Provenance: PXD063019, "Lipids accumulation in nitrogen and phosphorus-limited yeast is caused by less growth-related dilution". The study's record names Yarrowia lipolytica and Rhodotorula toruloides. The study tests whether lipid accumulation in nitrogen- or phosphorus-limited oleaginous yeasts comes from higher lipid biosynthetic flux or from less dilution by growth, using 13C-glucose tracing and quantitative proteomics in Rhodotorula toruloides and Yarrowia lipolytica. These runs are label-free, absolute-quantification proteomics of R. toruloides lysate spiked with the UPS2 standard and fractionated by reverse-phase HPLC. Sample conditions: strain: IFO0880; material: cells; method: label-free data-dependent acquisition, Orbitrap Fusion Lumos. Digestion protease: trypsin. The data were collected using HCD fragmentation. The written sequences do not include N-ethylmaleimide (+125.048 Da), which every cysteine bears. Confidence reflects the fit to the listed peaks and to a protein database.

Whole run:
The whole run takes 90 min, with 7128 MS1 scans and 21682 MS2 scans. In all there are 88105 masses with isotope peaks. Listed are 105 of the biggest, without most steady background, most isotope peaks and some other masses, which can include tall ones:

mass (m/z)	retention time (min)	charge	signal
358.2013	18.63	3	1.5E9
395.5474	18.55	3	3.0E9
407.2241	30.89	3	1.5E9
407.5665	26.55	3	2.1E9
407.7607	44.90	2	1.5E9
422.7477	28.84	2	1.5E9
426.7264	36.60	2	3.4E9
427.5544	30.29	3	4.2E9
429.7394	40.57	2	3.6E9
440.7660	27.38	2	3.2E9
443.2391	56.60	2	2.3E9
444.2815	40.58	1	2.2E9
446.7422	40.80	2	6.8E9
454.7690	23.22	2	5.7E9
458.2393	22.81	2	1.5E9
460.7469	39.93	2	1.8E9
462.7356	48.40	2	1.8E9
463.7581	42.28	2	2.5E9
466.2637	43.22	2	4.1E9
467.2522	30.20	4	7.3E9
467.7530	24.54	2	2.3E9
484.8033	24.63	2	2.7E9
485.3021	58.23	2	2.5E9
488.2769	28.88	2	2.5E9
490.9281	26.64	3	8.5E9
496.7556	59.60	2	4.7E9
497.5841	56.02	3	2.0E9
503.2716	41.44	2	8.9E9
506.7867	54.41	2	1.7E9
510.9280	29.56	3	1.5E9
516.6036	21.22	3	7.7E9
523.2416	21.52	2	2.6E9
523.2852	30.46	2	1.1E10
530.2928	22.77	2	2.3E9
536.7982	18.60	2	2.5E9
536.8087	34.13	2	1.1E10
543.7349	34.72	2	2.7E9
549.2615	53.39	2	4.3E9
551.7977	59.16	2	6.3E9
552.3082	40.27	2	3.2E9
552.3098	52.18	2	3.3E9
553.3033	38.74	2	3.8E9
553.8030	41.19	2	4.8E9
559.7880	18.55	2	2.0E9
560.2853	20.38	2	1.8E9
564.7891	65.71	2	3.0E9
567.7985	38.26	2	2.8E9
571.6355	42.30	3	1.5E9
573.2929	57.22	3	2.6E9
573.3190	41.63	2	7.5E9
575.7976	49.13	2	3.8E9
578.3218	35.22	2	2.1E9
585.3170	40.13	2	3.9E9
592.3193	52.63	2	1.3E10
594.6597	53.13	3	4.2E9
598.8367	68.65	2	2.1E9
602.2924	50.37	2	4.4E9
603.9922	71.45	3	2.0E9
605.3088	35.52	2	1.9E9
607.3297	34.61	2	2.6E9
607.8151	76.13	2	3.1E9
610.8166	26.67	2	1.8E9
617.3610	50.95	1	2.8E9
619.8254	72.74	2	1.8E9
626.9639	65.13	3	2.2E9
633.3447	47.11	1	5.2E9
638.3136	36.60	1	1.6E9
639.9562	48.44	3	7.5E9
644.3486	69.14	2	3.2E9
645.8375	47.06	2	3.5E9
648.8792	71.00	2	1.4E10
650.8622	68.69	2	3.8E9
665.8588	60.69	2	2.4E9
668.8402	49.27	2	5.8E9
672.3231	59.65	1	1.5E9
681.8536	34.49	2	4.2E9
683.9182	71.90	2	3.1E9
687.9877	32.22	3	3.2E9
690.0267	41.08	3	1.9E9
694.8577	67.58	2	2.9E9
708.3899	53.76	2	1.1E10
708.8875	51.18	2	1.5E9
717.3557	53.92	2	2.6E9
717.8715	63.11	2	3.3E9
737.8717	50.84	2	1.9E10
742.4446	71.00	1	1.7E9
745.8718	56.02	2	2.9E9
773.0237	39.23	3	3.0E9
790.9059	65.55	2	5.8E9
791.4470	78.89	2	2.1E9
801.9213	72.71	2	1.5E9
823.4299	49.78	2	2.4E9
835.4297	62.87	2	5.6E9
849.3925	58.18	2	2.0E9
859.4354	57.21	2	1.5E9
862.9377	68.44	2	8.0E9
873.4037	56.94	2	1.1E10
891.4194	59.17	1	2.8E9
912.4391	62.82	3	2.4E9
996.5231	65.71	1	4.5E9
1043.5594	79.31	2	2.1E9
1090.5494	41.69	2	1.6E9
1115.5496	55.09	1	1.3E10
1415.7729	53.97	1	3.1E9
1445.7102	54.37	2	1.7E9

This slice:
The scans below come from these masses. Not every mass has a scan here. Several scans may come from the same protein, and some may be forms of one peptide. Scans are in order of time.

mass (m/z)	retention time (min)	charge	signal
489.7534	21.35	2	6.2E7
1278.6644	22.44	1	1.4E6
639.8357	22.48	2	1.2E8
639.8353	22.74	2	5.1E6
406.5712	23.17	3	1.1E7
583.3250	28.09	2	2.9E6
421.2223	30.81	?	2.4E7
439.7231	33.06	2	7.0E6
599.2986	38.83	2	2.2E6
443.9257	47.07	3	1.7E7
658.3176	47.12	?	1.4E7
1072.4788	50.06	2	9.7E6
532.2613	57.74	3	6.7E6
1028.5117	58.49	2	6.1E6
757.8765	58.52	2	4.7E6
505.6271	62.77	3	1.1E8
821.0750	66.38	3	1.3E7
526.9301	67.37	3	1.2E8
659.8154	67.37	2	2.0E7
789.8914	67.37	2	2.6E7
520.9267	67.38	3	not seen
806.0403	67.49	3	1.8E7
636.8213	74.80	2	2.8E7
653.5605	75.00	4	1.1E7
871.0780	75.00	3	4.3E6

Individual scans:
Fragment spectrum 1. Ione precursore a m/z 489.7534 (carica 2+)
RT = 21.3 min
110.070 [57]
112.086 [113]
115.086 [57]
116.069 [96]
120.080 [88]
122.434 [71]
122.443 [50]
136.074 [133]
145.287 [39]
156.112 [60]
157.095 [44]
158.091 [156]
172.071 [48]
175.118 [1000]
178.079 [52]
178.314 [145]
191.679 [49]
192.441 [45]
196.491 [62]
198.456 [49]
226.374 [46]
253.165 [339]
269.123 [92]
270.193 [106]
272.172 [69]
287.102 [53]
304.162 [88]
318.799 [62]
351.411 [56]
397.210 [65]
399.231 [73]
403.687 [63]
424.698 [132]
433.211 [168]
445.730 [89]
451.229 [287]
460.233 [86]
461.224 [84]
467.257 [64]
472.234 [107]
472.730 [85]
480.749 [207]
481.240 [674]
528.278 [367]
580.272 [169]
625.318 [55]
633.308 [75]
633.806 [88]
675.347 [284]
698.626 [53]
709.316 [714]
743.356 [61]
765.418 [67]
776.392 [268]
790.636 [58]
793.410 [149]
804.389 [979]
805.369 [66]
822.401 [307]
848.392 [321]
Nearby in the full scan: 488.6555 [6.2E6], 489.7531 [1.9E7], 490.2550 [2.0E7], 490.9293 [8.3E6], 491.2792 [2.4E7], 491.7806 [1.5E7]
Interpreted peaks: 175.118 is y1 +R | 304.162 is y2 +E | 451.229 is y3 +F | 580.272 is y4 +E | 709.316 is y5 +E | 433.211 is y6 2+ +R | 270.193 is b2 +IR | 399.231 is b3 +E | 528.278 is b4 +E | 675.347 is b5 +F | 804.389 is b6 +E | 158.091 is y1-NH3 | 848.392 is y6-NH3 | 424.698 is y6-NH3 2+ | 253.165 is b2-NH3 | 776.392 is a6 | 480.749 is precursor-H2O 2+ | 481.240 is precursor-NH3 2+ | 112.086 is imm R-NH3 | 120.080 is imm F
Proposed sequence: IREEFER
Confidence in the match: 98%

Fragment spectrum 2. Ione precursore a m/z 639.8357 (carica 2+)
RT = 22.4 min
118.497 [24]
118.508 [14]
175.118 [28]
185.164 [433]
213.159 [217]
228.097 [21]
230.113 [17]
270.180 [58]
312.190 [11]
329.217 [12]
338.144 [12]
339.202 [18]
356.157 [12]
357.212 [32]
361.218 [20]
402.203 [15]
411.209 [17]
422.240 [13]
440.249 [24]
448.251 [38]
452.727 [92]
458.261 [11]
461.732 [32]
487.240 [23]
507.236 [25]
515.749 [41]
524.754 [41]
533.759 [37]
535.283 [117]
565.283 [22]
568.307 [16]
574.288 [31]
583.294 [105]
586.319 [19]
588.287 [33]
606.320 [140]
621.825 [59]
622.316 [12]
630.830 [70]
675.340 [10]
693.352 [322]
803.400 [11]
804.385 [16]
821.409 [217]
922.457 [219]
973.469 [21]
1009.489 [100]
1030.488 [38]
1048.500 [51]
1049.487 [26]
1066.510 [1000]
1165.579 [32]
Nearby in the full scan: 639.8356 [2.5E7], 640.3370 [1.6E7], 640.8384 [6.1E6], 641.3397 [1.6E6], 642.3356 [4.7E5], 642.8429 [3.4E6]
Interpreted peaks: 175.118 is y1 +R | 361.218 is y3 +SV | 448.251 is y4 +S | 535.283 is y5 +S | 606.320 is y6 +A | 693.352 is y7 +S | 821.409 is y8 +Q | 411.209 is y8 2+ | 922.457 is y9 +T | 461.732 is y9 2+ | 1009.489 is y10 +S | 1066.510 is y11 +G | 533.759 is y11 2+ | 1165.579 is y12 +V | 583.294 is y12 2+ | 213.159 is b2 +LV | 270.180 is b3 +G | 357.212 is b4 +S | 458.261 is b5 +T | 586.319 is b6 +Q | 675.340 is y7-H2O | 803.400 is y8-H2O | 804.385 is y8-NH3 | 402.203 is y8-H2O 2+ | 452.727 is y9-H2O 2+ | 1048.500 is y11-H2O | 1049.487 is y11-NH3 | 524.754 is y11-H2O 2+ | 574.288 is y12-H2O 2+ | 339.202 is b4-H2O | 440.249 is b5-H2O | 568.307 is b6-H2O | 185.164 is a2 | 329.217 is a4 | 630.830 is precursor-H2O 2+ | 230.113 is internal TQ
Proposed sequence: LVGSTQSASSSVR
Confidence in the match: 99%

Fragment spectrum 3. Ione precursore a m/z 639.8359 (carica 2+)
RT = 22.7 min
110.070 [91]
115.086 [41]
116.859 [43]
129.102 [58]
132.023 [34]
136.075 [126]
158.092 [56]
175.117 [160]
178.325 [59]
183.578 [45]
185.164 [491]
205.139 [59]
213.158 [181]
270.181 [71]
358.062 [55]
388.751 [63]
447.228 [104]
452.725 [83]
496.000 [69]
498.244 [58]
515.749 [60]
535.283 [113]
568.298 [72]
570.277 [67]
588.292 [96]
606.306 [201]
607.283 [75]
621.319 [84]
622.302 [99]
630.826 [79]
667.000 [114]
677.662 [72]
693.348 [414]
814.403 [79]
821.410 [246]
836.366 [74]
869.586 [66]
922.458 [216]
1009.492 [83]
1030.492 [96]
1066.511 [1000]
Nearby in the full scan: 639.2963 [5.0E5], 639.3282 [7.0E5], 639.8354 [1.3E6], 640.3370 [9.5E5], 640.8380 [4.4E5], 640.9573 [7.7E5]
Same precursor as scan 2 and at about the same time. The peaks in common include scan 2's b3, y1, y5, y7, y8, y9, y10 and y11.
Interpreted peaks: 175.117 is y1 +R | 535.283 is y5 | 693.348 is y7 +SA | 821.410 is y8 +Q | 922.458 is y9 +T | 1009.492 is y10 +S | 1066.511 is y11 +G | 213.158 is b2 +LV | 270.181 is b3 +G | 158.092 is y1-NH3 | 452.725 is y9-H2O 2+ | 185.164 is a2 | 630.826 is precursor-H2O 2+
Proposed sequence: LVGSTQSASSSVR
Confidence in the match: 99%

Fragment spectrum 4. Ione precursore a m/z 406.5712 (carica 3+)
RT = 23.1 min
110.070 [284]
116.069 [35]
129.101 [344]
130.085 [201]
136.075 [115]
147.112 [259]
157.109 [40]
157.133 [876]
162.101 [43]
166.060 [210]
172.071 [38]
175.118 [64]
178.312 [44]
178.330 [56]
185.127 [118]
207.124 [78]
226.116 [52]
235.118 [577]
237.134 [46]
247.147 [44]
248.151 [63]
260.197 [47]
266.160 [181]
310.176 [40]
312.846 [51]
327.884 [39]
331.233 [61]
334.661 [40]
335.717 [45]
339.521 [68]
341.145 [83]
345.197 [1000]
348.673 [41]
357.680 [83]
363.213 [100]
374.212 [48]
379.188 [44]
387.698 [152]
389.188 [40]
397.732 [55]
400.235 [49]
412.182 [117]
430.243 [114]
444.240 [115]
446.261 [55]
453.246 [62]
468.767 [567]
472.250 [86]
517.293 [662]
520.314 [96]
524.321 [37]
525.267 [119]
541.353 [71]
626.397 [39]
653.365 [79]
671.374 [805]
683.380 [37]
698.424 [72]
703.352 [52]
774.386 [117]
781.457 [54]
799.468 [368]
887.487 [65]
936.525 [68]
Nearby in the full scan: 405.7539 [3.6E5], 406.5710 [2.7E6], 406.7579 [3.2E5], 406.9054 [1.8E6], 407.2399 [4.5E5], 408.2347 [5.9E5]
Interpreted peaks: 147.112 is y1 +K | 260.197 is y2 +I | 331.233 is y3 +A | 446.261 is y4 +D | 671.374 is y6 +PQ | 799.468 is y7 +K | 400.235 is y7 2+ | 936.525 is y8 +H | 468.767 is y8 2+ | 312.846 is y8 3+ | 517.293 is y9 2+ +P | 345.197 is y9 3+ | 185.127 is b2 +AL | 444.240 is b8 2+ | 129.101 is y1-H2O | 130.085 is y1-NH3 | 653.365 is y6-H2O | 781.457 is y7-H2O | 157.133 is a2 | 207.124 is internal PH-CO | 226.116 is internal PQ | 235.118 is internal PH | 266.160 is internal HK | 341.145 is internal PQD | 363.213 is internal PHK | 412.182 is internal PQDA | 525.267 is internal PQDAI | 703.352 is internal PHKPQD | 110.070 is imm H
Proposed sequence: ALPHKPQDAIK
Confidence in the match: 99%

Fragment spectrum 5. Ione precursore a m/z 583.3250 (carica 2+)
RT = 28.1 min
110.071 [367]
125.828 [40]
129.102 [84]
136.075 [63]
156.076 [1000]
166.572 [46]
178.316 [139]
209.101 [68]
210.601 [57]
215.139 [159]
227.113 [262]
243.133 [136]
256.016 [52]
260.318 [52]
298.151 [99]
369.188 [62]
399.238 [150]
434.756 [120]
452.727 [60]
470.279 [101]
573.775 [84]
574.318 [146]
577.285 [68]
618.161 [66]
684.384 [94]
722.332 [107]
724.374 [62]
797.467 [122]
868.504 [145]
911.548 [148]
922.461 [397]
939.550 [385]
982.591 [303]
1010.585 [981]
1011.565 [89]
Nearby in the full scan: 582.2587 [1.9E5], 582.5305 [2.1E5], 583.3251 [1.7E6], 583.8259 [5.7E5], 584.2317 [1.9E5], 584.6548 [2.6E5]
Interpreted peaks: 156.076 is y1 +H | 227.113 is y2 +A | 298.151 is y3 +A | 369.188 is y4 +A | 684.384 is b6 | 797.467 is b7 +L | 399.238 is b7 2+ | 868.504 is b8 +A | 434.756 is b8 2+ | 939.550 is b9 +A | 470.279 is b9 2+ | 1010.585 is b10 +A | 911.548 is a9 | 982.591 is a10 | 574.318 is precursor-H2O 2+ | 110.071 is imm H
Proposed sequence: RATNLQLAAAH
Confidence in the match: 99%

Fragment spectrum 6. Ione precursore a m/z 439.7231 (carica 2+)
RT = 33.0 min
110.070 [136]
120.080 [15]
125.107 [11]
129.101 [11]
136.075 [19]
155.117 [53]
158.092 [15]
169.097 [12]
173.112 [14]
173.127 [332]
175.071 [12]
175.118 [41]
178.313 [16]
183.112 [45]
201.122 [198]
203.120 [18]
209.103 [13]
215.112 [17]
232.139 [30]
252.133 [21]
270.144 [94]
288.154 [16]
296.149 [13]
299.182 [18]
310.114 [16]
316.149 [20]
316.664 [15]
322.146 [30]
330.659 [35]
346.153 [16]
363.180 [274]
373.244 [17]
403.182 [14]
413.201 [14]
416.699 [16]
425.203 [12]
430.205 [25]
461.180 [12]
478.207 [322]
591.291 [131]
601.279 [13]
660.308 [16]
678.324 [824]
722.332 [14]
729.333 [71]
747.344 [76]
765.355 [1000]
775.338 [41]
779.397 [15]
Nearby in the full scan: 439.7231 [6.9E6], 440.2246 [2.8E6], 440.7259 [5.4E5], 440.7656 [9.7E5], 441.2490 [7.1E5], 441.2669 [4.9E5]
Interpreted peaks: 175.118 is y1 +R | 232.139 is y2 +G | 363.180 is y3 +M | 478.207 is y4 +D | 591.291 is y5 +I | 296.149 is y5 2+ | 678.324 is y6 +S | 765.355 is y7 +S | 201.122 is b2 +IS | 288.154 is b3 +S | 158.092 is y1-NH3 | 215.112 is y2-NH3 | 346.153 is y3-NH3 | 461.180 is y4-NH3 | 660.308 is y6-H2O | 330.659 is y6-H2O 2+ | 747.344 is y7-H2O | 183.112 is b2-H2O | 270.144 is b3-H2O | 173.127 is a2 | 175.071 is internal SS | 316.149 is internal SID | 403.182 is internal SSID
Proposed sequence: ISSIDMGR
Confidence in the match: 99%

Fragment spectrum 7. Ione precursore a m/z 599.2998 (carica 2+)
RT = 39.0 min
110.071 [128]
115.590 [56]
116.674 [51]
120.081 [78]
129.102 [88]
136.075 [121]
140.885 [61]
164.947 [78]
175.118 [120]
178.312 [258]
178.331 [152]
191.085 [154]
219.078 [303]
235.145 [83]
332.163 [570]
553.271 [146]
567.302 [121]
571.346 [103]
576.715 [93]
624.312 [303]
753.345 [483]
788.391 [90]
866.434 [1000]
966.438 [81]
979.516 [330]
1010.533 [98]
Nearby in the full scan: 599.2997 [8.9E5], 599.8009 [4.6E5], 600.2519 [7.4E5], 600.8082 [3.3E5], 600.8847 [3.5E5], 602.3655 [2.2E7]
Interpreted peaks: 175.118 is y1 +R | 553.271 is y4 +YQS | 624.312 is y5 +A | 753.345 is y6 +E | 866.434 is y7 +I | 979.516 is y8 +I | 219.078 is b2 +M(+15.99)A | 332.163 is b3 +I | 191.085 is a2 | 567.302 is precursor-CH4SO 2+ | 136.075 is imm Y
Proposed sequence: M(+15.99)AIIEAYQSR
Confidence in the match: 99%

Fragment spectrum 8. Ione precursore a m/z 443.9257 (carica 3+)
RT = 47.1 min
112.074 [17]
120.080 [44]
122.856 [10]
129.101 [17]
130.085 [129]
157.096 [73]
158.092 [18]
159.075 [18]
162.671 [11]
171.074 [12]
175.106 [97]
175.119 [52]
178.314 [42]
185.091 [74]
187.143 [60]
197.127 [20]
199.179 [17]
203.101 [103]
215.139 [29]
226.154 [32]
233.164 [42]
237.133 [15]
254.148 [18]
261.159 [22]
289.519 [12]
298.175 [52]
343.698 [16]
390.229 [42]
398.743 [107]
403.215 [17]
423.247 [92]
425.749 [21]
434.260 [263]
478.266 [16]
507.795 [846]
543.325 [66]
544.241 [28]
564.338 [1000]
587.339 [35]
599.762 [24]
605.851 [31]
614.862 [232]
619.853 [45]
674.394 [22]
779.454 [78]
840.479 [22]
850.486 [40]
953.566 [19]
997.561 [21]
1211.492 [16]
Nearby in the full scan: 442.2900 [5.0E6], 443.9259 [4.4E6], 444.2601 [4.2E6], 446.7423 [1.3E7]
Interpreted peaks: 175.119 is y1 +R | 543.325 is y5 | 398.743 is y7 2+ +PR | 434.260 is y8 2+ +A | 507.795 is y9 2+ +F | 564.338 is y10 2+ +L | 614.862 is y11 2+ +T | 203.101 is b2 +TT | 158.092 is y1-NH3 | 779.454 is y7-NH3 | 390.229 is y7-NH3 2+ | 850.486 is y8-NH3 | 425.749 is y8-NH3 2+ | 997.561 is y9-NH3 | 605.851 is y11-H2O 2+ | 185.091 is b2-H2O | 298.175 is b3-H2O | 175.106 is a2 | 187.143 is internal TL-CO | 197.127 is internal TL-H2O | 215.139 is internal TL | 233.164 is internal LF-CO | 261.159 is internal LF | 120.080 is imm F
Proposed sequence: TTLFAPRPSIAR
Confidence in the match: 99%

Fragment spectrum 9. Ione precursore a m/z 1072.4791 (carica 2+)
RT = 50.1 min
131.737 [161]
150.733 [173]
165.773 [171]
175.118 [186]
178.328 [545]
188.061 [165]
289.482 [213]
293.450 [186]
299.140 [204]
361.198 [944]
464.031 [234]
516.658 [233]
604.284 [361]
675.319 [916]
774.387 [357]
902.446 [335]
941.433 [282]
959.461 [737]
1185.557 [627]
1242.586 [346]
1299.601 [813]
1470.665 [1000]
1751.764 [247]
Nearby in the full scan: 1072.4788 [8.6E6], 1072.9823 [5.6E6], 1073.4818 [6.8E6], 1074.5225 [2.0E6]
Interpreted peaks: 175.118 is y1 +R | 361.198 is y2 +W | 604.284 is y4 +QD | 675.319 is y5 +A | 774.387 is y6 +V | 902.446 is y8 +GA | 959.461 is y9 +G | 1185.557 is y11 +PE | 1242.586 is y12 +G | 1299.601 is y13 +G | 1470.665 is y15 +GN
Proposed sequence: SGWGASQGNGGPEGGAVAQDWR
Confidence in the match: 99%

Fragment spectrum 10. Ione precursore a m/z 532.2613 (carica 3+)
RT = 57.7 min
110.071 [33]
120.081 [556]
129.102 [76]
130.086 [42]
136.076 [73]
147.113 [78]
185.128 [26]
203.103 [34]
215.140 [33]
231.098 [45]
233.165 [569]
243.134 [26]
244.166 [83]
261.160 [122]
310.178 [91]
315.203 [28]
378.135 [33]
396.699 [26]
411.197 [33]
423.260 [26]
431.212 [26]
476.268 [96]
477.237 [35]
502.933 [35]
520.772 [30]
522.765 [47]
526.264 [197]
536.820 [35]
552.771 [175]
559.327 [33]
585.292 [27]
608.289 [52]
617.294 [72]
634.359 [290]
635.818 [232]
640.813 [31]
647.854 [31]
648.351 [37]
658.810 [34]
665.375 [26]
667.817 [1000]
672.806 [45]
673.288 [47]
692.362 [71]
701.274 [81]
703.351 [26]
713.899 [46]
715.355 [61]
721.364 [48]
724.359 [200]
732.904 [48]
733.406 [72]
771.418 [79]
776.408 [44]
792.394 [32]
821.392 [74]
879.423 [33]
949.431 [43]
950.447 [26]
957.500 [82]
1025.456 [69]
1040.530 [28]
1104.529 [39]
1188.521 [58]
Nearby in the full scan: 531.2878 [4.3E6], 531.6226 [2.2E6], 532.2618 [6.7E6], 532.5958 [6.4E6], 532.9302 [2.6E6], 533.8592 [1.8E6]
Interpreted peaks: 147.113 is y1 +K | 310.178 is y2 +Y | 423.260 is y3 +I | 634.359 is y5 +PN | 771.418 is y6 +H | 957.500 is y7 +W | 1104.529 is y8 +M(+15.99) | 552.771 is y8 2+ | 617.294 is y9 2+ +E | 667.817 is y10 2+ +T | 724.359 is y11 2+ +L | 261.160 is b2 +FL | 129.102 is y1-H2O | 130.086 is y1-NH3 | 1040.530 is y8-CH4SO | 520.772 is y8-CH4SO 2+ | 585.292 is y9-CH4SO 2+ | 608.289 is y9-H2O 2+ | 635.818 is y10-CH4SO 2+ | 658.810 is y10-H2O 2+ | 692.362 is y11-CH4SO 2+ | 715.355 is y11-H2O 2+ | 233.165 is a2 | 526.264 is precursor-H2O 3+ | 203.103 is internal TE-CO | 215.140 is internal LT | 231.098 is internal TE | 378.135 is internal TEM(+15.99) | 110.071 is imm H | 120.081 is imm F | 136.076 is imm Y
Proposed sequence: FLTEM(+15.99)WHPNIYK
Confidence in the match: 99%

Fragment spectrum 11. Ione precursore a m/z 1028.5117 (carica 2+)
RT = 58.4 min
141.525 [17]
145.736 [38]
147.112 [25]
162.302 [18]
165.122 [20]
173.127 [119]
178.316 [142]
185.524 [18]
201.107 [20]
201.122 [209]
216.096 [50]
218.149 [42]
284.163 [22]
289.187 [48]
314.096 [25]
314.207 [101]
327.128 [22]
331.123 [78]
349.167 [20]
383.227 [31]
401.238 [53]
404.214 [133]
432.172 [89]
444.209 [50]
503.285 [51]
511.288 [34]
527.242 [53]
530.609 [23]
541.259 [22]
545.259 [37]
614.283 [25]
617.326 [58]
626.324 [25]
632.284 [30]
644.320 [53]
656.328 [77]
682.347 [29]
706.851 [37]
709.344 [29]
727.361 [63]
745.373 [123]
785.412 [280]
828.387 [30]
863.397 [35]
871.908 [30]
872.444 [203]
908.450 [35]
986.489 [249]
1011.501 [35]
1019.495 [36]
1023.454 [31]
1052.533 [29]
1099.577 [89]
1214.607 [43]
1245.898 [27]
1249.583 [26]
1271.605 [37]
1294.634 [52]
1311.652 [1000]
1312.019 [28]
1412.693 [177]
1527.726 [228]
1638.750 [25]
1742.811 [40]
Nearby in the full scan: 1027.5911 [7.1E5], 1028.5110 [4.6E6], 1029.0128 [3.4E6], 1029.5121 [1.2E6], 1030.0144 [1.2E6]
Interpreted peaks: 147.112 is y1 +K | 218.149 is y2 +A | 289.187 is y3 +A | 404.214 is y4 +D | 503.285 is y5 +V | 617.326 is y6 +N | 785.412 is y8 +PA | 872.444 is y9 +S | 986.489 is y10 +N | 1099.577 is y11 +I | 1214.607 is y12 +D | 1311.652 is y13 +P | 656.328 is y13 2+ | 1412.693 is y14 +T | 706.851 is y14 2+ | 1527.726 is y15 +D | 828.387 is y16 2+ +Q | 1742.811 is y17 +S | 871.908 is y17 2+ | 201.122 is b2 +SL | 314.207 is b3 +L | 401.238 is b4 +S | 644.320 is b6 +QD | 745.373 is b7 +T | 1271.605 is b12 | 1294.634 is y13-NH3 | 1638.750 is y16-NH3 | 863.397 is y17-NH3 2+ | 383.227 is b4-H2O | 511.288 is b5-H2O | 727.361 is b7-H2O | 1052.533 is b10-H2O | 173.127 is a2 | 1019.495 is precursor-H2O 2+ | 216.096 is internal SQ | 331.123 is internal SQD | 432.172 is internal SQDT | 444.209 is internal LSQD | 527.242 is internal PDINS
Proposed sequence: SLLSQDTPDINSPANVDAAK
Confidence in the match: 99%

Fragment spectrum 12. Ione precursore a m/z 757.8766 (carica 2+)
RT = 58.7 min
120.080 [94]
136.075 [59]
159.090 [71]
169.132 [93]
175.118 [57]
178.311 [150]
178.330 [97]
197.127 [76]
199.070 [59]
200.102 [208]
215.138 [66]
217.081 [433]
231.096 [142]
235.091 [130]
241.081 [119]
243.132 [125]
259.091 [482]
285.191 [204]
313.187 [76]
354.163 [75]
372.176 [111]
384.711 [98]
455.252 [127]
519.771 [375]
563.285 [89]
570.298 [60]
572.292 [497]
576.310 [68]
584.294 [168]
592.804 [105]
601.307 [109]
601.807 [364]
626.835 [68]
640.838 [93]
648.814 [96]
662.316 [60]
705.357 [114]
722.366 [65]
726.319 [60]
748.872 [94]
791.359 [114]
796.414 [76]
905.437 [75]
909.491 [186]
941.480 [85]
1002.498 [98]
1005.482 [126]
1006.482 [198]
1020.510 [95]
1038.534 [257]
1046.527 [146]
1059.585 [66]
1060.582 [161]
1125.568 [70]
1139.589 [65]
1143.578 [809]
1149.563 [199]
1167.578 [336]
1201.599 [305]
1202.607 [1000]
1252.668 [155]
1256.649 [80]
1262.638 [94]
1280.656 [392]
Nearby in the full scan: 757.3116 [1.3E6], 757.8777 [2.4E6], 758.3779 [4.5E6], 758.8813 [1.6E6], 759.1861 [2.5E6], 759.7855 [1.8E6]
Interpreted peaks: 235.091 is y2 +ES | 1046.527 is y9 | 1143.578 is y10 +P | 572.292 is y10 2+ | 1256.649 is y11 +L | 259.091 is b2 +EE | 372.176 is b3 +L | 1020.510 is b9 | 1167.578 is b10 +F | 584.294 is b10 2+ | 1280.656 is b11 +L | 640.838 is b11 2+ | 705.357 is b12 2+ +E | 217.081 is y2-H2O | 1125.568 is y10-H2O | 563.285 is y10-H2O 2+ | 241.081 is b2-H2O | 354.163 is b3-H2O | 1002.498 is b9-H2O | 1149.563 is b10-H2O | 1262.638 is b11-H2O | 231.096 is a2 | 1139.589 is a10 | 1252.668 is a11 | 748.872 is precursor-H2O 2+ | 215.138 is internal EL-CO | 243.132 is internal EL | 120.080 is imm F
Proposed sequence: EELPPRPNSFLES
Confidence in the match: 99%

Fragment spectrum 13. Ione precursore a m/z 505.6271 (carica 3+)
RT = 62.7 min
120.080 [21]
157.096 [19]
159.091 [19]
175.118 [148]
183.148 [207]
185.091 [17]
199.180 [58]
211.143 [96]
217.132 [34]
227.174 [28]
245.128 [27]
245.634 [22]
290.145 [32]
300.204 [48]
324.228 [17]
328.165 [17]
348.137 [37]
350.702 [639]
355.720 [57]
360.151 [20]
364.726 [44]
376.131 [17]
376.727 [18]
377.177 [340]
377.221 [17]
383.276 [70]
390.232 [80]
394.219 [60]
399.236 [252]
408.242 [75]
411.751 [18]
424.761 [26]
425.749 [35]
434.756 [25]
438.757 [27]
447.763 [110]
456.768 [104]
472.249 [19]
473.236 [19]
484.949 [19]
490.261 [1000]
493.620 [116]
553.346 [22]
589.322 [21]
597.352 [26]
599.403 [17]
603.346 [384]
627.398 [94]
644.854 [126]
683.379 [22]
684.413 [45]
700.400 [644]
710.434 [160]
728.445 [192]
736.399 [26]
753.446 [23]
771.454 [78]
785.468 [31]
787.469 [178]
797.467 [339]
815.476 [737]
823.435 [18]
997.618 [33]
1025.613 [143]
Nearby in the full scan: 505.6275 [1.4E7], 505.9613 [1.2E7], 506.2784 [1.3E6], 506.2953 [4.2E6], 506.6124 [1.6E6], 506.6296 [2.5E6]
Interpreted peaks: 175.118 is y1 +R | 290.145 is y2 +D | 377.177 is y3 +S | 490.261 is y4 +L | 245.634 is y4 2+ | 603.346 is y5 +I | 700.400 is y6 +P | 350.702 is y6 2+ | 394.219 is y7 2+ +S | 644.854 is y11 2+ | 227.174 is b2 +IL | 383.276 is b3 +R | 627.398 is b5 +PF | 728.445 is b6 +T | 364.726 is b6 2+ | 815.476 is b7 +S | 408.242 is b7 2+ | 456.768 is b8 2+ +P | 1025.613 is b9 +I | 360.151 is y3-NH3 | 472.249 is y4-H2O | 473.236 is y4-NH3 | 710.434 is b6-H2O | 355.720 is b6-H2O 2+ | 797.467 is b7-H2O | 399.236 is b7-H2O 2+ | 447.763 is b8-H2O 2+ | 199.180 is a2 | 599.403 is a5 | 997.618 is a9 | 157.096 is internal SP-CO | 183.148 is internal PI-CO | 185.091 is internal SP | 211.143 is internal PI | 217.132 is internal PF-CO | 245.128 is internal PF | 324.228 is internal PIL | 120.080 is imm F
Proposed sequence: ILRPFTSPILSDR
Confidence in the match: 99%

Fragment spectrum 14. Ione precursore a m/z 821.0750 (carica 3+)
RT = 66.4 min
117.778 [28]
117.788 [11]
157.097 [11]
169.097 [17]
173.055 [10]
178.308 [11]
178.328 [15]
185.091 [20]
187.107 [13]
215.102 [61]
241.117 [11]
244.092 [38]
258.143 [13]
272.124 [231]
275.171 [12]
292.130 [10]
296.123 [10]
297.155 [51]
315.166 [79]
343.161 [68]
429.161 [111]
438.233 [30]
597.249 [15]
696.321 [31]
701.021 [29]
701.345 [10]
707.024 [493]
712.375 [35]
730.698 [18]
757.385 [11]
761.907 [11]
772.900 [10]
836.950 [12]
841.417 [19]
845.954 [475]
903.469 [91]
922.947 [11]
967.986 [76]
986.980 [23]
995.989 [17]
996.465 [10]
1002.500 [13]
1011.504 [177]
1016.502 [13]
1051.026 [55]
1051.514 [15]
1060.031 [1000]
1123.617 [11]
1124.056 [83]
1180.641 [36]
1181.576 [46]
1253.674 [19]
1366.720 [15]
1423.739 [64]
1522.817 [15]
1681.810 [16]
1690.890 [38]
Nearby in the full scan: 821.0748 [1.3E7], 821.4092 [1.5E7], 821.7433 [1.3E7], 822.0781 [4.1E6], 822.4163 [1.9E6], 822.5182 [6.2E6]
Interpreted peaks: 275.171 is y2 +QK | 438.233 is y3 +Y | 757.385 is y6 +GYV | 1123.617 is y9 +PIR | 1180.641 is y10 +G | 1366.720 is y11 +W | 1423.739 is y12 +G | 712.375 is y12 2+ | 1522.817 is y13 +V | 761.907 is y13 2+ | 1690.890 is y15 +PA | 845.954 is y15 2+ | 903.469 is y16 2+ +D | 967.986 is y17 2+ +E | 1011.504 is y18 2+ +S | 1060.031 is y19 2+ +P | 730.698 is y20 3+ +A | 1124.056 is y21 2+ +G | 1181.576 is y22 2+ +D | 215.102 is b2 +VD | 272.124 is b3 +G | 343.161 is b4 +A | 258.143 is y2-NH3 | 1002.500 is y18-H2O 2+ | 1051.026 is y19-H2O 2+ | 1051.514 is y19-NH3 2+ | 187.107 is a2 | 315.166 is a4 | 157.097 is internal VG | 169.097 is internal AP | 173.055 is internal DG | 185.091 is internal PS | 244.092 is internal DGA | 292.130 is internal YQ | 429.161 is internal PSED | 597.249 is internal PSEDPA
Proposed sequence: VDGAPSEDPAVGWGPIRGYVYQK
Confidence in the match: 99%

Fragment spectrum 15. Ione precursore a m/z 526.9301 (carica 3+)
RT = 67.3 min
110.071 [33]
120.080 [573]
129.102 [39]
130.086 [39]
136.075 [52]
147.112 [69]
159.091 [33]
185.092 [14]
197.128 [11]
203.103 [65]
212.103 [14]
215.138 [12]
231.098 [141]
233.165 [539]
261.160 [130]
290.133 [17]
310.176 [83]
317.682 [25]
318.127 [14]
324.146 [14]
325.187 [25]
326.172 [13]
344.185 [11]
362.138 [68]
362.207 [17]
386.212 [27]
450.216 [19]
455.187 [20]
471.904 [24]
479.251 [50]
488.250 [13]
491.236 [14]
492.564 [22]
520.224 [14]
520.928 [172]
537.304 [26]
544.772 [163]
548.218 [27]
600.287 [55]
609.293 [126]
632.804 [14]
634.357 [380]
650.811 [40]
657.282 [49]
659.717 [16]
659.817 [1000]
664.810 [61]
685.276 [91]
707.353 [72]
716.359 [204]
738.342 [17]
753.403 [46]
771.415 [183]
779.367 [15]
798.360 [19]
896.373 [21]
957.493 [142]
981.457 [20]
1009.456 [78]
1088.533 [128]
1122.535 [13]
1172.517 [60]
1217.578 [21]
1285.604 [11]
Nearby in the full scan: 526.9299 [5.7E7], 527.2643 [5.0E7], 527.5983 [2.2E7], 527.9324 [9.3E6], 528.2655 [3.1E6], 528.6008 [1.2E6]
Against scan 10, this peptide measures about 15.99 Da lighter. The peaks in common include that scan's b2, y1, y2, y5, y6 and y7. Moved by the same mass, divided by the ion's charge: that scan's y8 to 1088.533, y8 2+ to 544.772, y9 2+ to 609.293, y10 2+ to 659.817, y11 2+ to 716.359.
Interpreted peaks: 147.112 is y1 +K | 310.176 is y2 +Y | 537.304 is y4 +NI | 634.357 is y5 +P | 317.682 is y5 2+ | 771.415 is y6 +H | 386.212 is y6 2+ | 957.493 is y7 +W | 479.251 is y7 2+ | 1088.533 is y8 +M | 544.772 is y8 2+ | 1217.578 is y9 +E | 609.293 is y9 2+ | 659.817 is y10 2+ +T | 716.359 is y11 2+ +L | 261.160 is b2 +FL | 362.207 is b3 +T | 129.102 is y1-H2O | 130.086 is y1-NH3 | 600.287 is y9-H2O 2+ | 650.811 is y10-H2O 2+ | 707.353 is y11-H2O 2+ | 233.165 is a2 | 520.928 is precursor-H2O 3+ | 197.128 is internal LT-H2O | 203.103 is internal TE-CO | 212.103 is internal PN | 215.138 is internal LT | 231.098 is internal TE | 290.133 is internal MW-CO | 318.127 is internal MW | 324.146 is internal WH | 325.187 is internal PNI | 362.138 is internal TEM | 455.187 is internal MWH | 488.250 is internal PNIY | 548.218 is internal TEMW | 110.071 is imm H | 120.080 is imm F | 136.075 is imm Y | 159.091 is imm W
Proposed sequence: FLTEMWHPNIYK
Confidence in the match: 99%

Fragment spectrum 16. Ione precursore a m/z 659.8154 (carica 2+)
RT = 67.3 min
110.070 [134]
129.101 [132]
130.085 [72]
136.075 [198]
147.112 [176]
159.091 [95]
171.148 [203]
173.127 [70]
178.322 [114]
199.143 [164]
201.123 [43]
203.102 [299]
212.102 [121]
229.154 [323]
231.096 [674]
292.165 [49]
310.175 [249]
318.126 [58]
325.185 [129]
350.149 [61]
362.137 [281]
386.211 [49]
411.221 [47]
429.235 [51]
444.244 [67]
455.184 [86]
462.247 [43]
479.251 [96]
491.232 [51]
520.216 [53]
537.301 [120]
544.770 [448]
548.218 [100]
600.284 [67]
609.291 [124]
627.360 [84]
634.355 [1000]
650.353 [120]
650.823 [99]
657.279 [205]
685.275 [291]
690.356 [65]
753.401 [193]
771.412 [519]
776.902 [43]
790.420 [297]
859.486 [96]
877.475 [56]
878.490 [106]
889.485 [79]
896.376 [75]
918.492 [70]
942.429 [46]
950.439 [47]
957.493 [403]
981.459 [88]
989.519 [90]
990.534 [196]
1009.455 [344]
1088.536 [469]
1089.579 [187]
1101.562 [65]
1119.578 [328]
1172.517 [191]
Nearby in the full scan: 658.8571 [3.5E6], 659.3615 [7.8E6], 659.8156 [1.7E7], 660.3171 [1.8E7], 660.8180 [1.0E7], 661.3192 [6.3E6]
Compared with scan 15, the neutral mass is about 260.15 Da lighter. The two peak together, so the shorter may have broken off the longer in the ion source. Shared peaks include that scan's y5, y6, y6 2+, y7, y7 2+, y8, y8 2+ and y9 2+.
Interpreted peaks: 147.112 is y1 +K | 310.175 is y2 +Y | 537.301 is y4 +NI | 634.355 is y5 +P | 771.412 is y6 +H | 386.211 is y6 2+ | 957.493 is y7 +W | 479.251 is y7 2+ | 1088.536 is y8 +M | 544.770 is y8 2+ | 609.291 is y9 2+ +E | 231.096 is b2 +TE | 362.137 is b3 +M | 548.218 is b4 +W | 685.275 is b5 +H | 896.376 is b7 +PN | 1009.455 is b8 +I | 1172.517 is b9 +Y | 129.101 is y1-H2O | 130.085 is y1-NH3 | 292.165 is y2-H2O | 600.284 is y9-H2O 2+ | 203.102 is a2 | 657.279 is a5 | 981.459 is a8 | 212.102 is internal PN | 318.126 is internal MW | 325.185 is internal PNI | 455.184 is internal MWH | 462.247 is internal HPNI | 110.070 is imm H | 136.075 is imm Y | 159.091 is imm W
Proposed sequence: TEMWHPNIYK
Confidence in the match: 99%

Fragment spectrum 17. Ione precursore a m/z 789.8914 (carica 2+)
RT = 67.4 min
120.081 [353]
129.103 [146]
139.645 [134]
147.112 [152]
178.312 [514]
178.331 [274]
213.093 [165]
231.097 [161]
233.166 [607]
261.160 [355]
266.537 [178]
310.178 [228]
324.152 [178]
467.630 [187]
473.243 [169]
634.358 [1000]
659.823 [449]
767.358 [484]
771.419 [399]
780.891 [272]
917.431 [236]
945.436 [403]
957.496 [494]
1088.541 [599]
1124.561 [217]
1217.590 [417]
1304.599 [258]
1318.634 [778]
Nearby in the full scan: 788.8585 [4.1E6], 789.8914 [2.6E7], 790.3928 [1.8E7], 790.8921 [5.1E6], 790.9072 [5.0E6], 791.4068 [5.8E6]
Same neutral mass as scan 15, in a different charge state and at about the same time. The peaks in common include scan 15's y1, y2, y5, y6, y7, y8, y9 and y10 2+.
Interpreted peaks: 147.112 is y1 +K | 310.178 is y2 +Y | 634.358 is y5 +PNI | 771.419 is y6 +H | 957.496 is y7 +W | 1088.541 is y8 +M | 1217.590 is y9 +E | 1318.634 is y10 +T | 659.823 is y10 2+ | 261.160 is b2 +FL | 945.436 is b7 | 129.103 is y1-H2O | 473.243 is b4-H2O | 233.166 is a2 | 780.891 is precursor-H2O 2+ | 231.097 is internal TE | 120.081 is imm F
Proposed sequence: FLTEMWHPNIYK
Confidence in the match: 99%

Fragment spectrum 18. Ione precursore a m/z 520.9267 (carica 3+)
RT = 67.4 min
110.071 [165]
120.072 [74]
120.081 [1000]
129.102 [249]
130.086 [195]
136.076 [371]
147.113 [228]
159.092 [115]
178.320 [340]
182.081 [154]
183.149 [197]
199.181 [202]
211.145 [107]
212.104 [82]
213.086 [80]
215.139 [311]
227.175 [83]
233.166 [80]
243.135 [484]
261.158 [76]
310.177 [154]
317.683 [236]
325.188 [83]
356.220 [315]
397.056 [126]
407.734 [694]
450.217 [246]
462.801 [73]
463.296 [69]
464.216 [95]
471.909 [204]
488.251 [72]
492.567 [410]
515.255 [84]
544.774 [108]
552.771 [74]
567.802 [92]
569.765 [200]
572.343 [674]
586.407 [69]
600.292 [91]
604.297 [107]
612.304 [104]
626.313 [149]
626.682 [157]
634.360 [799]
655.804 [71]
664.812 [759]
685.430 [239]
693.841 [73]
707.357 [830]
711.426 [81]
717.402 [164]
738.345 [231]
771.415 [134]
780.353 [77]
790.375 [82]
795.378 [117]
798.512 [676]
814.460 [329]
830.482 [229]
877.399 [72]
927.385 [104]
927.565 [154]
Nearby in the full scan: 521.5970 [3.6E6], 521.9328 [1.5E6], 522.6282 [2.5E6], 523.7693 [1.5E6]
Compared with scan 17, this peptide measures about 18.01 Da lighter. Shared peaks include that scan's b2, y1, y2, y5 and y6.
Interpreted peaks: 147.113 is y1 +K | 310.177 is y2 +Y | 634.360 is y5 +PNI | 317.683 is y5 2+ | 771.415 is y6 +H | 544.774 is y8 2+ +MW | 600.292 is y9 2+ +E(-18.01) | 707.357 is y11 2+ +LT | 471.909 is y11 3+ | 261.158 is b2 +FL | 790.375 is b6 | 464.216 is b7 2+ +H | 569.765 is b9 2+ +PN | 626.313 is b10 2+ +I | 129.102 is y1-H2O | 130.086 is y1-NH3 | 233.166 is a2 | 515.255 is precursor-NH3 3+ | 325.188 is internal PNI | 488.251 is internal PNIY | 110.071 is imm H | 120.081 is imm F | 136.076 is imm Y | 159.092 is imm W
Proposed sequence: FLTE(-18.01)MWHPNIYK
Confidence in the match: 65%
Alternatives: FLT(-18.01)EMWHPNIYK - 20%

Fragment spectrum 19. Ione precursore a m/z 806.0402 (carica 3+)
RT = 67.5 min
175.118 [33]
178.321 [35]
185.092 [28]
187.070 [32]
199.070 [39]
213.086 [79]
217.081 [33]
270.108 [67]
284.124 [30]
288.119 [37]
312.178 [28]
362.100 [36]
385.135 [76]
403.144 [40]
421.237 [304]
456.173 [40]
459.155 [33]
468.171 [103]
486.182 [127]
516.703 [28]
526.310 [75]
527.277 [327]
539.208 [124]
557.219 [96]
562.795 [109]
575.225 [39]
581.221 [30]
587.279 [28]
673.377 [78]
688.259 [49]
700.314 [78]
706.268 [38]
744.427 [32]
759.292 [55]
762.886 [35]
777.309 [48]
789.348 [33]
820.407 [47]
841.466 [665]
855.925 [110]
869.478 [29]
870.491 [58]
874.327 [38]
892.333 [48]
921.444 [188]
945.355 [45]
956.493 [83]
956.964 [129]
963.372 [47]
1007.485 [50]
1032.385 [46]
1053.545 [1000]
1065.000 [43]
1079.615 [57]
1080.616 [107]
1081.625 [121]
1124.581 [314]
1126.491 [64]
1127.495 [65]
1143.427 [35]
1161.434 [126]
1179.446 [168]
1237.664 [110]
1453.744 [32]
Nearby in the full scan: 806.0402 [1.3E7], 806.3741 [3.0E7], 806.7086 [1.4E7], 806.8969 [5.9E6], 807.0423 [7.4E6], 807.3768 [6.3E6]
Interpreted peaks: 175.118 is y1 +R | 312.178 is y2 +H | 526.310 is y4 +TL | 673.377 is y5 +F | 841.466 is y7 +PA | 421.237 is y7 2+ | 956.493 is y8 +D | 1053.545 is y9 +P | 527.277 is y9 2+ | 1124.581 is y10 +A | 562.795 is y10 2+ | 1237.664 is y11 +I | 1453.744 is y13 +SE | 762.886 is y14 2+ +A | 820.407 is y15 2+ +D | 855.925 is y16 2+ +A | 921.444 is y17 2+ +M | 956.964 is y18 2+ +A | 1007.485 is y19 2+ +T | 1065.000 is y20 2+ +D | 187.070 is b2 +EG | 288.119 is b3 +T | 403.144 is b4 +D | 575.225 is b6 +TA | 706.268 is b7 +M | 777.309 is b8 +A | 892.333 is b9 +D | 963.372 is b10 +A | 1179.446 is b12 +SE | 270.108 is b3-H2O | 385.135 is b4-H2O | 486.182 is b5-H2O | 557.219 is b6-H2O | 688.259 is b7-H2O | 759.292 is b8-H2O | 874.327 is b9-H2O | 945.355 is b10-H2O | 1032.385 is b11-H2O | 1161.434 is b12-H2O | 185.092 is internal PD-CO | 199.070 is internal TD-H2O | 213.086 is internal PD | 217.081 is internal TD | 284.124 is internal APD
Proposed sequence: EGTDTAMADASEIAPDPAFTLHR
Confidence in the match: 99%

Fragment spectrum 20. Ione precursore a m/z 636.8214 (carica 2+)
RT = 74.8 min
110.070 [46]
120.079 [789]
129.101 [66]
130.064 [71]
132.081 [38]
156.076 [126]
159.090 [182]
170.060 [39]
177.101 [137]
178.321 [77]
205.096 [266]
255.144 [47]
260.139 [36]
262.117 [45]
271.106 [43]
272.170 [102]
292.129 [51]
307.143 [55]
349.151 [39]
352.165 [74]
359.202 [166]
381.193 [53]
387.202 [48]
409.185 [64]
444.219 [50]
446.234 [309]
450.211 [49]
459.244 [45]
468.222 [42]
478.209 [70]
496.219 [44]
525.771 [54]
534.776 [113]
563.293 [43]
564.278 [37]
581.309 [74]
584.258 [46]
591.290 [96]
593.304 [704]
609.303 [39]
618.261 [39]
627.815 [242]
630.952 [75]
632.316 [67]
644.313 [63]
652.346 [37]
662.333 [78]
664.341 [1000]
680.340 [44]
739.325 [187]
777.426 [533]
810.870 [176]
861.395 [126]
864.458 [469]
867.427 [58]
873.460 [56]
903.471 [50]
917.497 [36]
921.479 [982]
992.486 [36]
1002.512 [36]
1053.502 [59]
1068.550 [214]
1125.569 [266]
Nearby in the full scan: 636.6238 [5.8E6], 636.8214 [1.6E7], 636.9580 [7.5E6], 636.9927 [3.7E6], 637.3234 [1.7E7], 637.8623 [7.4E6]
Interpreted peaks: 272.170 is y2 +PR | 359.202 is y3 +S | 446.234 is y4 +S | 593.304 is y5 +F | 664.341 is y6 +A | 777.426 is y7 +L | 864.458 is y8 +S | 921.479 is y9 +G | 1068.550 is y10 +F | 534.776 is y10 2+ | 1125.569 is y11 +G | 563.293 is y11 2+ | 205.096 is b2 +FG | 352.165 is b3 +F | 409.185 is b4 +G | 496.219 is b5 +S | 609.303 is b6 +L | 680.340 is b7 +A | 255.144 is y2-NH3 | 903.471 is y9-H2O | 525.771 is y10-H2O 2+ | 478.209 is b5-H2O | 591.290 is b6-H2O | 662.333 is b7-H2O | 177.101 is a2 | 381.193 is a4 | 468.222 is a5 | 581.309 is a6 | 652.346 is a7 | 627.815 is precursor-H2O 2+ | 262.117 is internal GFG | 292.129 is internal FGS | 349.151 is internal GFGS | 120.079 is imm F
Proposed sequence: FGFGSLAFSSPR
Confidence in the match: 99%

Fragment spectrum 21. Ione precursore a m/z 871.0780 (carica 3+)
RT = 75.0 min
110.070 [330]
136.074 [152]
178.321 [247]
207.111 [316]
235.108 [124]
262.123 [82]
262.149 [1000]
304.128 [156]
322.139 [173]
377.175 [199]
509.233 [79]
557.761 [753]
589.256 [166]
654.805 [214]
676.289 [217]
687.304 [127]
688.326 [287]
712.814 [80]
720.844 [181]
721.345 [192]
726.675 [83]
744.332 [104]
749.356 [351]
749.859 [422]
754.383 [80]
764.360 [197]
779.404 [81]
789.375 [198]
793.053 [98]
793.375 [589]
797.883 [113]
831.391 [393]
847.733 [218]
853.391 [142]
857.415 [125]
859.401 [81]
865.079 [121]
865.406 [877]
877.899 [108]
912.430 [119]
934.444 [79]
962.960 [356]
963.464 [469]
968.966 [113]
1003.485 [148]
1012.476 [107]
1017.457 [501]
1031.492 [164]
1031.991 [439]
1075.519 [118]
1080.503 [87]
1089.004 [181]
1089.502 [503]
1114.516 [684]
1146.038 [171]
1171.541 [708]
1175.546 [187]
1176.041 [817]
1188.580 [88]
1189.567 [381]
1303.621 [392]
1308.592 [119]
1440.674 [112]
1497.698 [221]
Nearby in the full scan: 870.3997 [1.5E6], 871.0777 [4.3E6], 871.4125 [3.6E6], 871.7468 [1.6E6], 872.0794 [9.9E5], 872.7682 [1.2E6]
Interpreted peaks: 262.149 is y2 +SR | 377.175 is y3 +D | 589.256 is y5 +PD | 676.289 is y6 +S | 789.375 is y7 +L | 1017.457 is y9 +PM | 509.233 is y9 2+ | 1114.516 is y10 +P | 557.761 is y10 2+ | 1171.541 is y11 +G | 1308.592 is y12 +H | 654.805 is y12 2+ | 877.899 is y16 2+ | 934.444 is y17 2+ +I | 962.960 is y18 2+ +G | 1031.492 is y19 2+ +H | 1089.004 is y20 2+ +D | 235.108 is b2 +AY | 322.139 is b3 +S | 687.304 is b6 +IDH | 744.332 is b7 +G | 857.415 is b8 +I | 1075.519 is b10 +FA | 1303.621 is b12 +LD | 1440.674 is b13 +H | 720.844 is b13 2+ | 1497.698 is b14 +G | 749.356 is b14 2+ | 797.883 is b15 2+ +P | 1175.546 is b22 2+ | 1080.503 is y20-NH3 2+ | 304.128 is b3-H2O | 207.111 is a2 | 865.079 is precursor-H2O 3+ | 865.406 is precursor-NH3 3+ | 110.070 is imm H | 136.074 is imm Y | 721.345 is b13 2+ iso1 | 749.859 is b14 2+ iso1 | 963.464 is y18 2+ iso1
Proposed sequence: AYSIDHGIFALDHGPPMLSPDDSR
Confidence in the match: 99%

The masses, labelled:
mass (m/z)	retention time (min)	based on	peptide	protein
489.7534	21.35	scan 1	IREEFER	RHTO0S17e01354g1_1 (A0A061BEC1)
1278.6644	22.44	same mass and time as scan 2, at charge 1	LVGSTQSASSSVR	DNA damage-binding protein CMR1 (A0A0K3CGR6)
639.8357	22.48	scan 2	LVGSTQSASSSVR	DNA damage-binding protein CMR1 (A0A0K3CGR6)
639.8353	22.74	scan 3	LVGSTQSASSSVR	DNA damage-binding protein CMR1 (A0A0K3CGR6)
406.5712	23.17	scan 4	ALPHKPQDAIK	RHTO0S01e17216g1_1 (A0A061AF75)
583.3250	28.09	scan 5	RATNLQLAAAH	BY PROTMAP: gi|647395809|emb|CDR37525.1| RHTO0S02e15984g1_1 [Rhodosporidium toruloides] (A0A0K3CDD7)
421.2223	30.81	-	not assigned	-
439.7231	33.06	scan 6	ISSIDMGR	BY PROTMAP: gi|647395809|emb|CDR37525.1| RHTO0S02e15984g1_1 [Rhodosporidium toruloides] (A0A0K3CDD7)
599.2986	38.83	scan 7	M(+15.99)AIIEAYQSR	Calcium-transporting ATPase (A0A0K3C9U8)
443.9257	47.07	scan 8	TTLFAPRPSIAR	Proteophosphoglycan ppg4 (A0A0K3C8R8)
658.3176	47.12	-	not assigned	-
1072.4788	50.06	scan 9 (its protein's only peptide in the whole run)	SGWGASQGNGGPEGGAVAQDWR	Small RNA 2'-O-methyltransferase (A0A0K3CPK1) (rests on one peptide)
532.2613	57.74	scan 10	FLTEM(+15.99)WHPNIYK	E2 ubiquitin-conjugating enzyme (A0A0K3CT15)
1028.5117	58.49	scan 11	SLLSQDTPDINSPANVDAAK	E2 ubiquitin-conjugating enzyme (A0A0K3CT15)
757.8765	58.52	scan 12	EELPPRPNSFLES	RHTO0S17e01354g1_1 (A0A061BEC1)
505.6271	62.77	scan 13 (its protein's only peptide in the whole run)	ILRPFTSPILSDR	Metalloenzyme, LuxS/M16 peptidase-like protein (A0A0K3CIU1) (rests on one peptide)
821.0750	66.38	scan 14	VDGAPSEDPAVGWGPIRGYVYQK	RHTO0S01e17216g1_1 (A0A061AF75)
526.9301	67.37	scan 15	FLTEMWHPNIYK	E2 ubiquitin-conjugating enzyme (A0A0K3CT15)
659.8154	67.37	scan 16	TEMWHPNIYK	E2 ubiquitin-conjugating enzyme (A0A0K3CT15)
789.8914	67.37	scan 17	FLTEMWHPNIYK	E2 ubiquitin-conjugating enzyme (A0A0K3CT15)
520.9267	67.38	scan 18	FLTE(-18.01)MWHPNIYK (site uncertain)	E2 ubiquitin-conjugating enzyme (A0A0K3CT15)
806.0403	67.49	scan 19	EGTDTAMADASEIAPDPAFTLHR	DNA damage-binding protein CMR1 (A0A0K3CGR6)
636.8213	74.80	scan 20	FGFGSLAFSSPR	BY PROTMAP: gi|647395809|emb|CDR37525.1| RHTO0S02e15984g1_1 [Rhodosporidium toruloides] (A0A0K3CDD7)
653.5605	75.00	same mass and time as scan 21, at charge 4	AYSIDHGIFALDHGPPMLSPDDSR	Calcium-transporting ATPase (A0A0K3C9U8)
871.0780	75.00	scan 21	AYSIDHGIFALDHGPPMLSPDDSR	Calcium-transporting ATPase (A0A0K3C9U8)

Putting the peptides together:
- Scans 1 and 12: 2 peptides of RHTO0S17e01354g1_1 (RHTO0S_17e01354g, A0A061BEC1). These scans cover residues 56-62 and 103-115 of its 130 residues.
- Scans 2, 3 and 19: 2 peptides of DNA damage-binding protein CMR1 (FGENESH: predicted gene_7.409, A0A0K3CGR6). These scans cover residues 25-47 and 1246-1258 of its 1583 residues.
- Scans 4 and 14: 2 peptides of RHTO0S01e17216g1_1 (RHTO0S_01e17216g, A0A061AF75). These scans cover residues 365-375 and 436-458 of its 599 residues.
- Scans 5, 6 and 20: 3 peptides of BY PROTMAP: gi|647395809|emb|CDR37525.1| RHTO0S02e15984g1_1 [Rhodosporidium toruloides] (FGENESH: predicted gene_5.3, A0A0K3CDD7). These scans cover residues 508-519, 615-625 and 722-729 of its 1122 residues.
- Scans 7 and 21: 2 peptides of Calcium-transporting ATPase (FGENESH: predicted gene_2.457, A0A0K3C9U8). These scans cover residues 474-497 and 728-737 of its 1014 residues.
- Scans 10, 11, 15, 16, 17 and 18: 3 peptides of E2 ubiquitin-conjugating enzyme (FGENESH: predicted gene_13.37, A0A0K3CT15). These scans cover residues 74-85 and 126-145 of its 170 residues.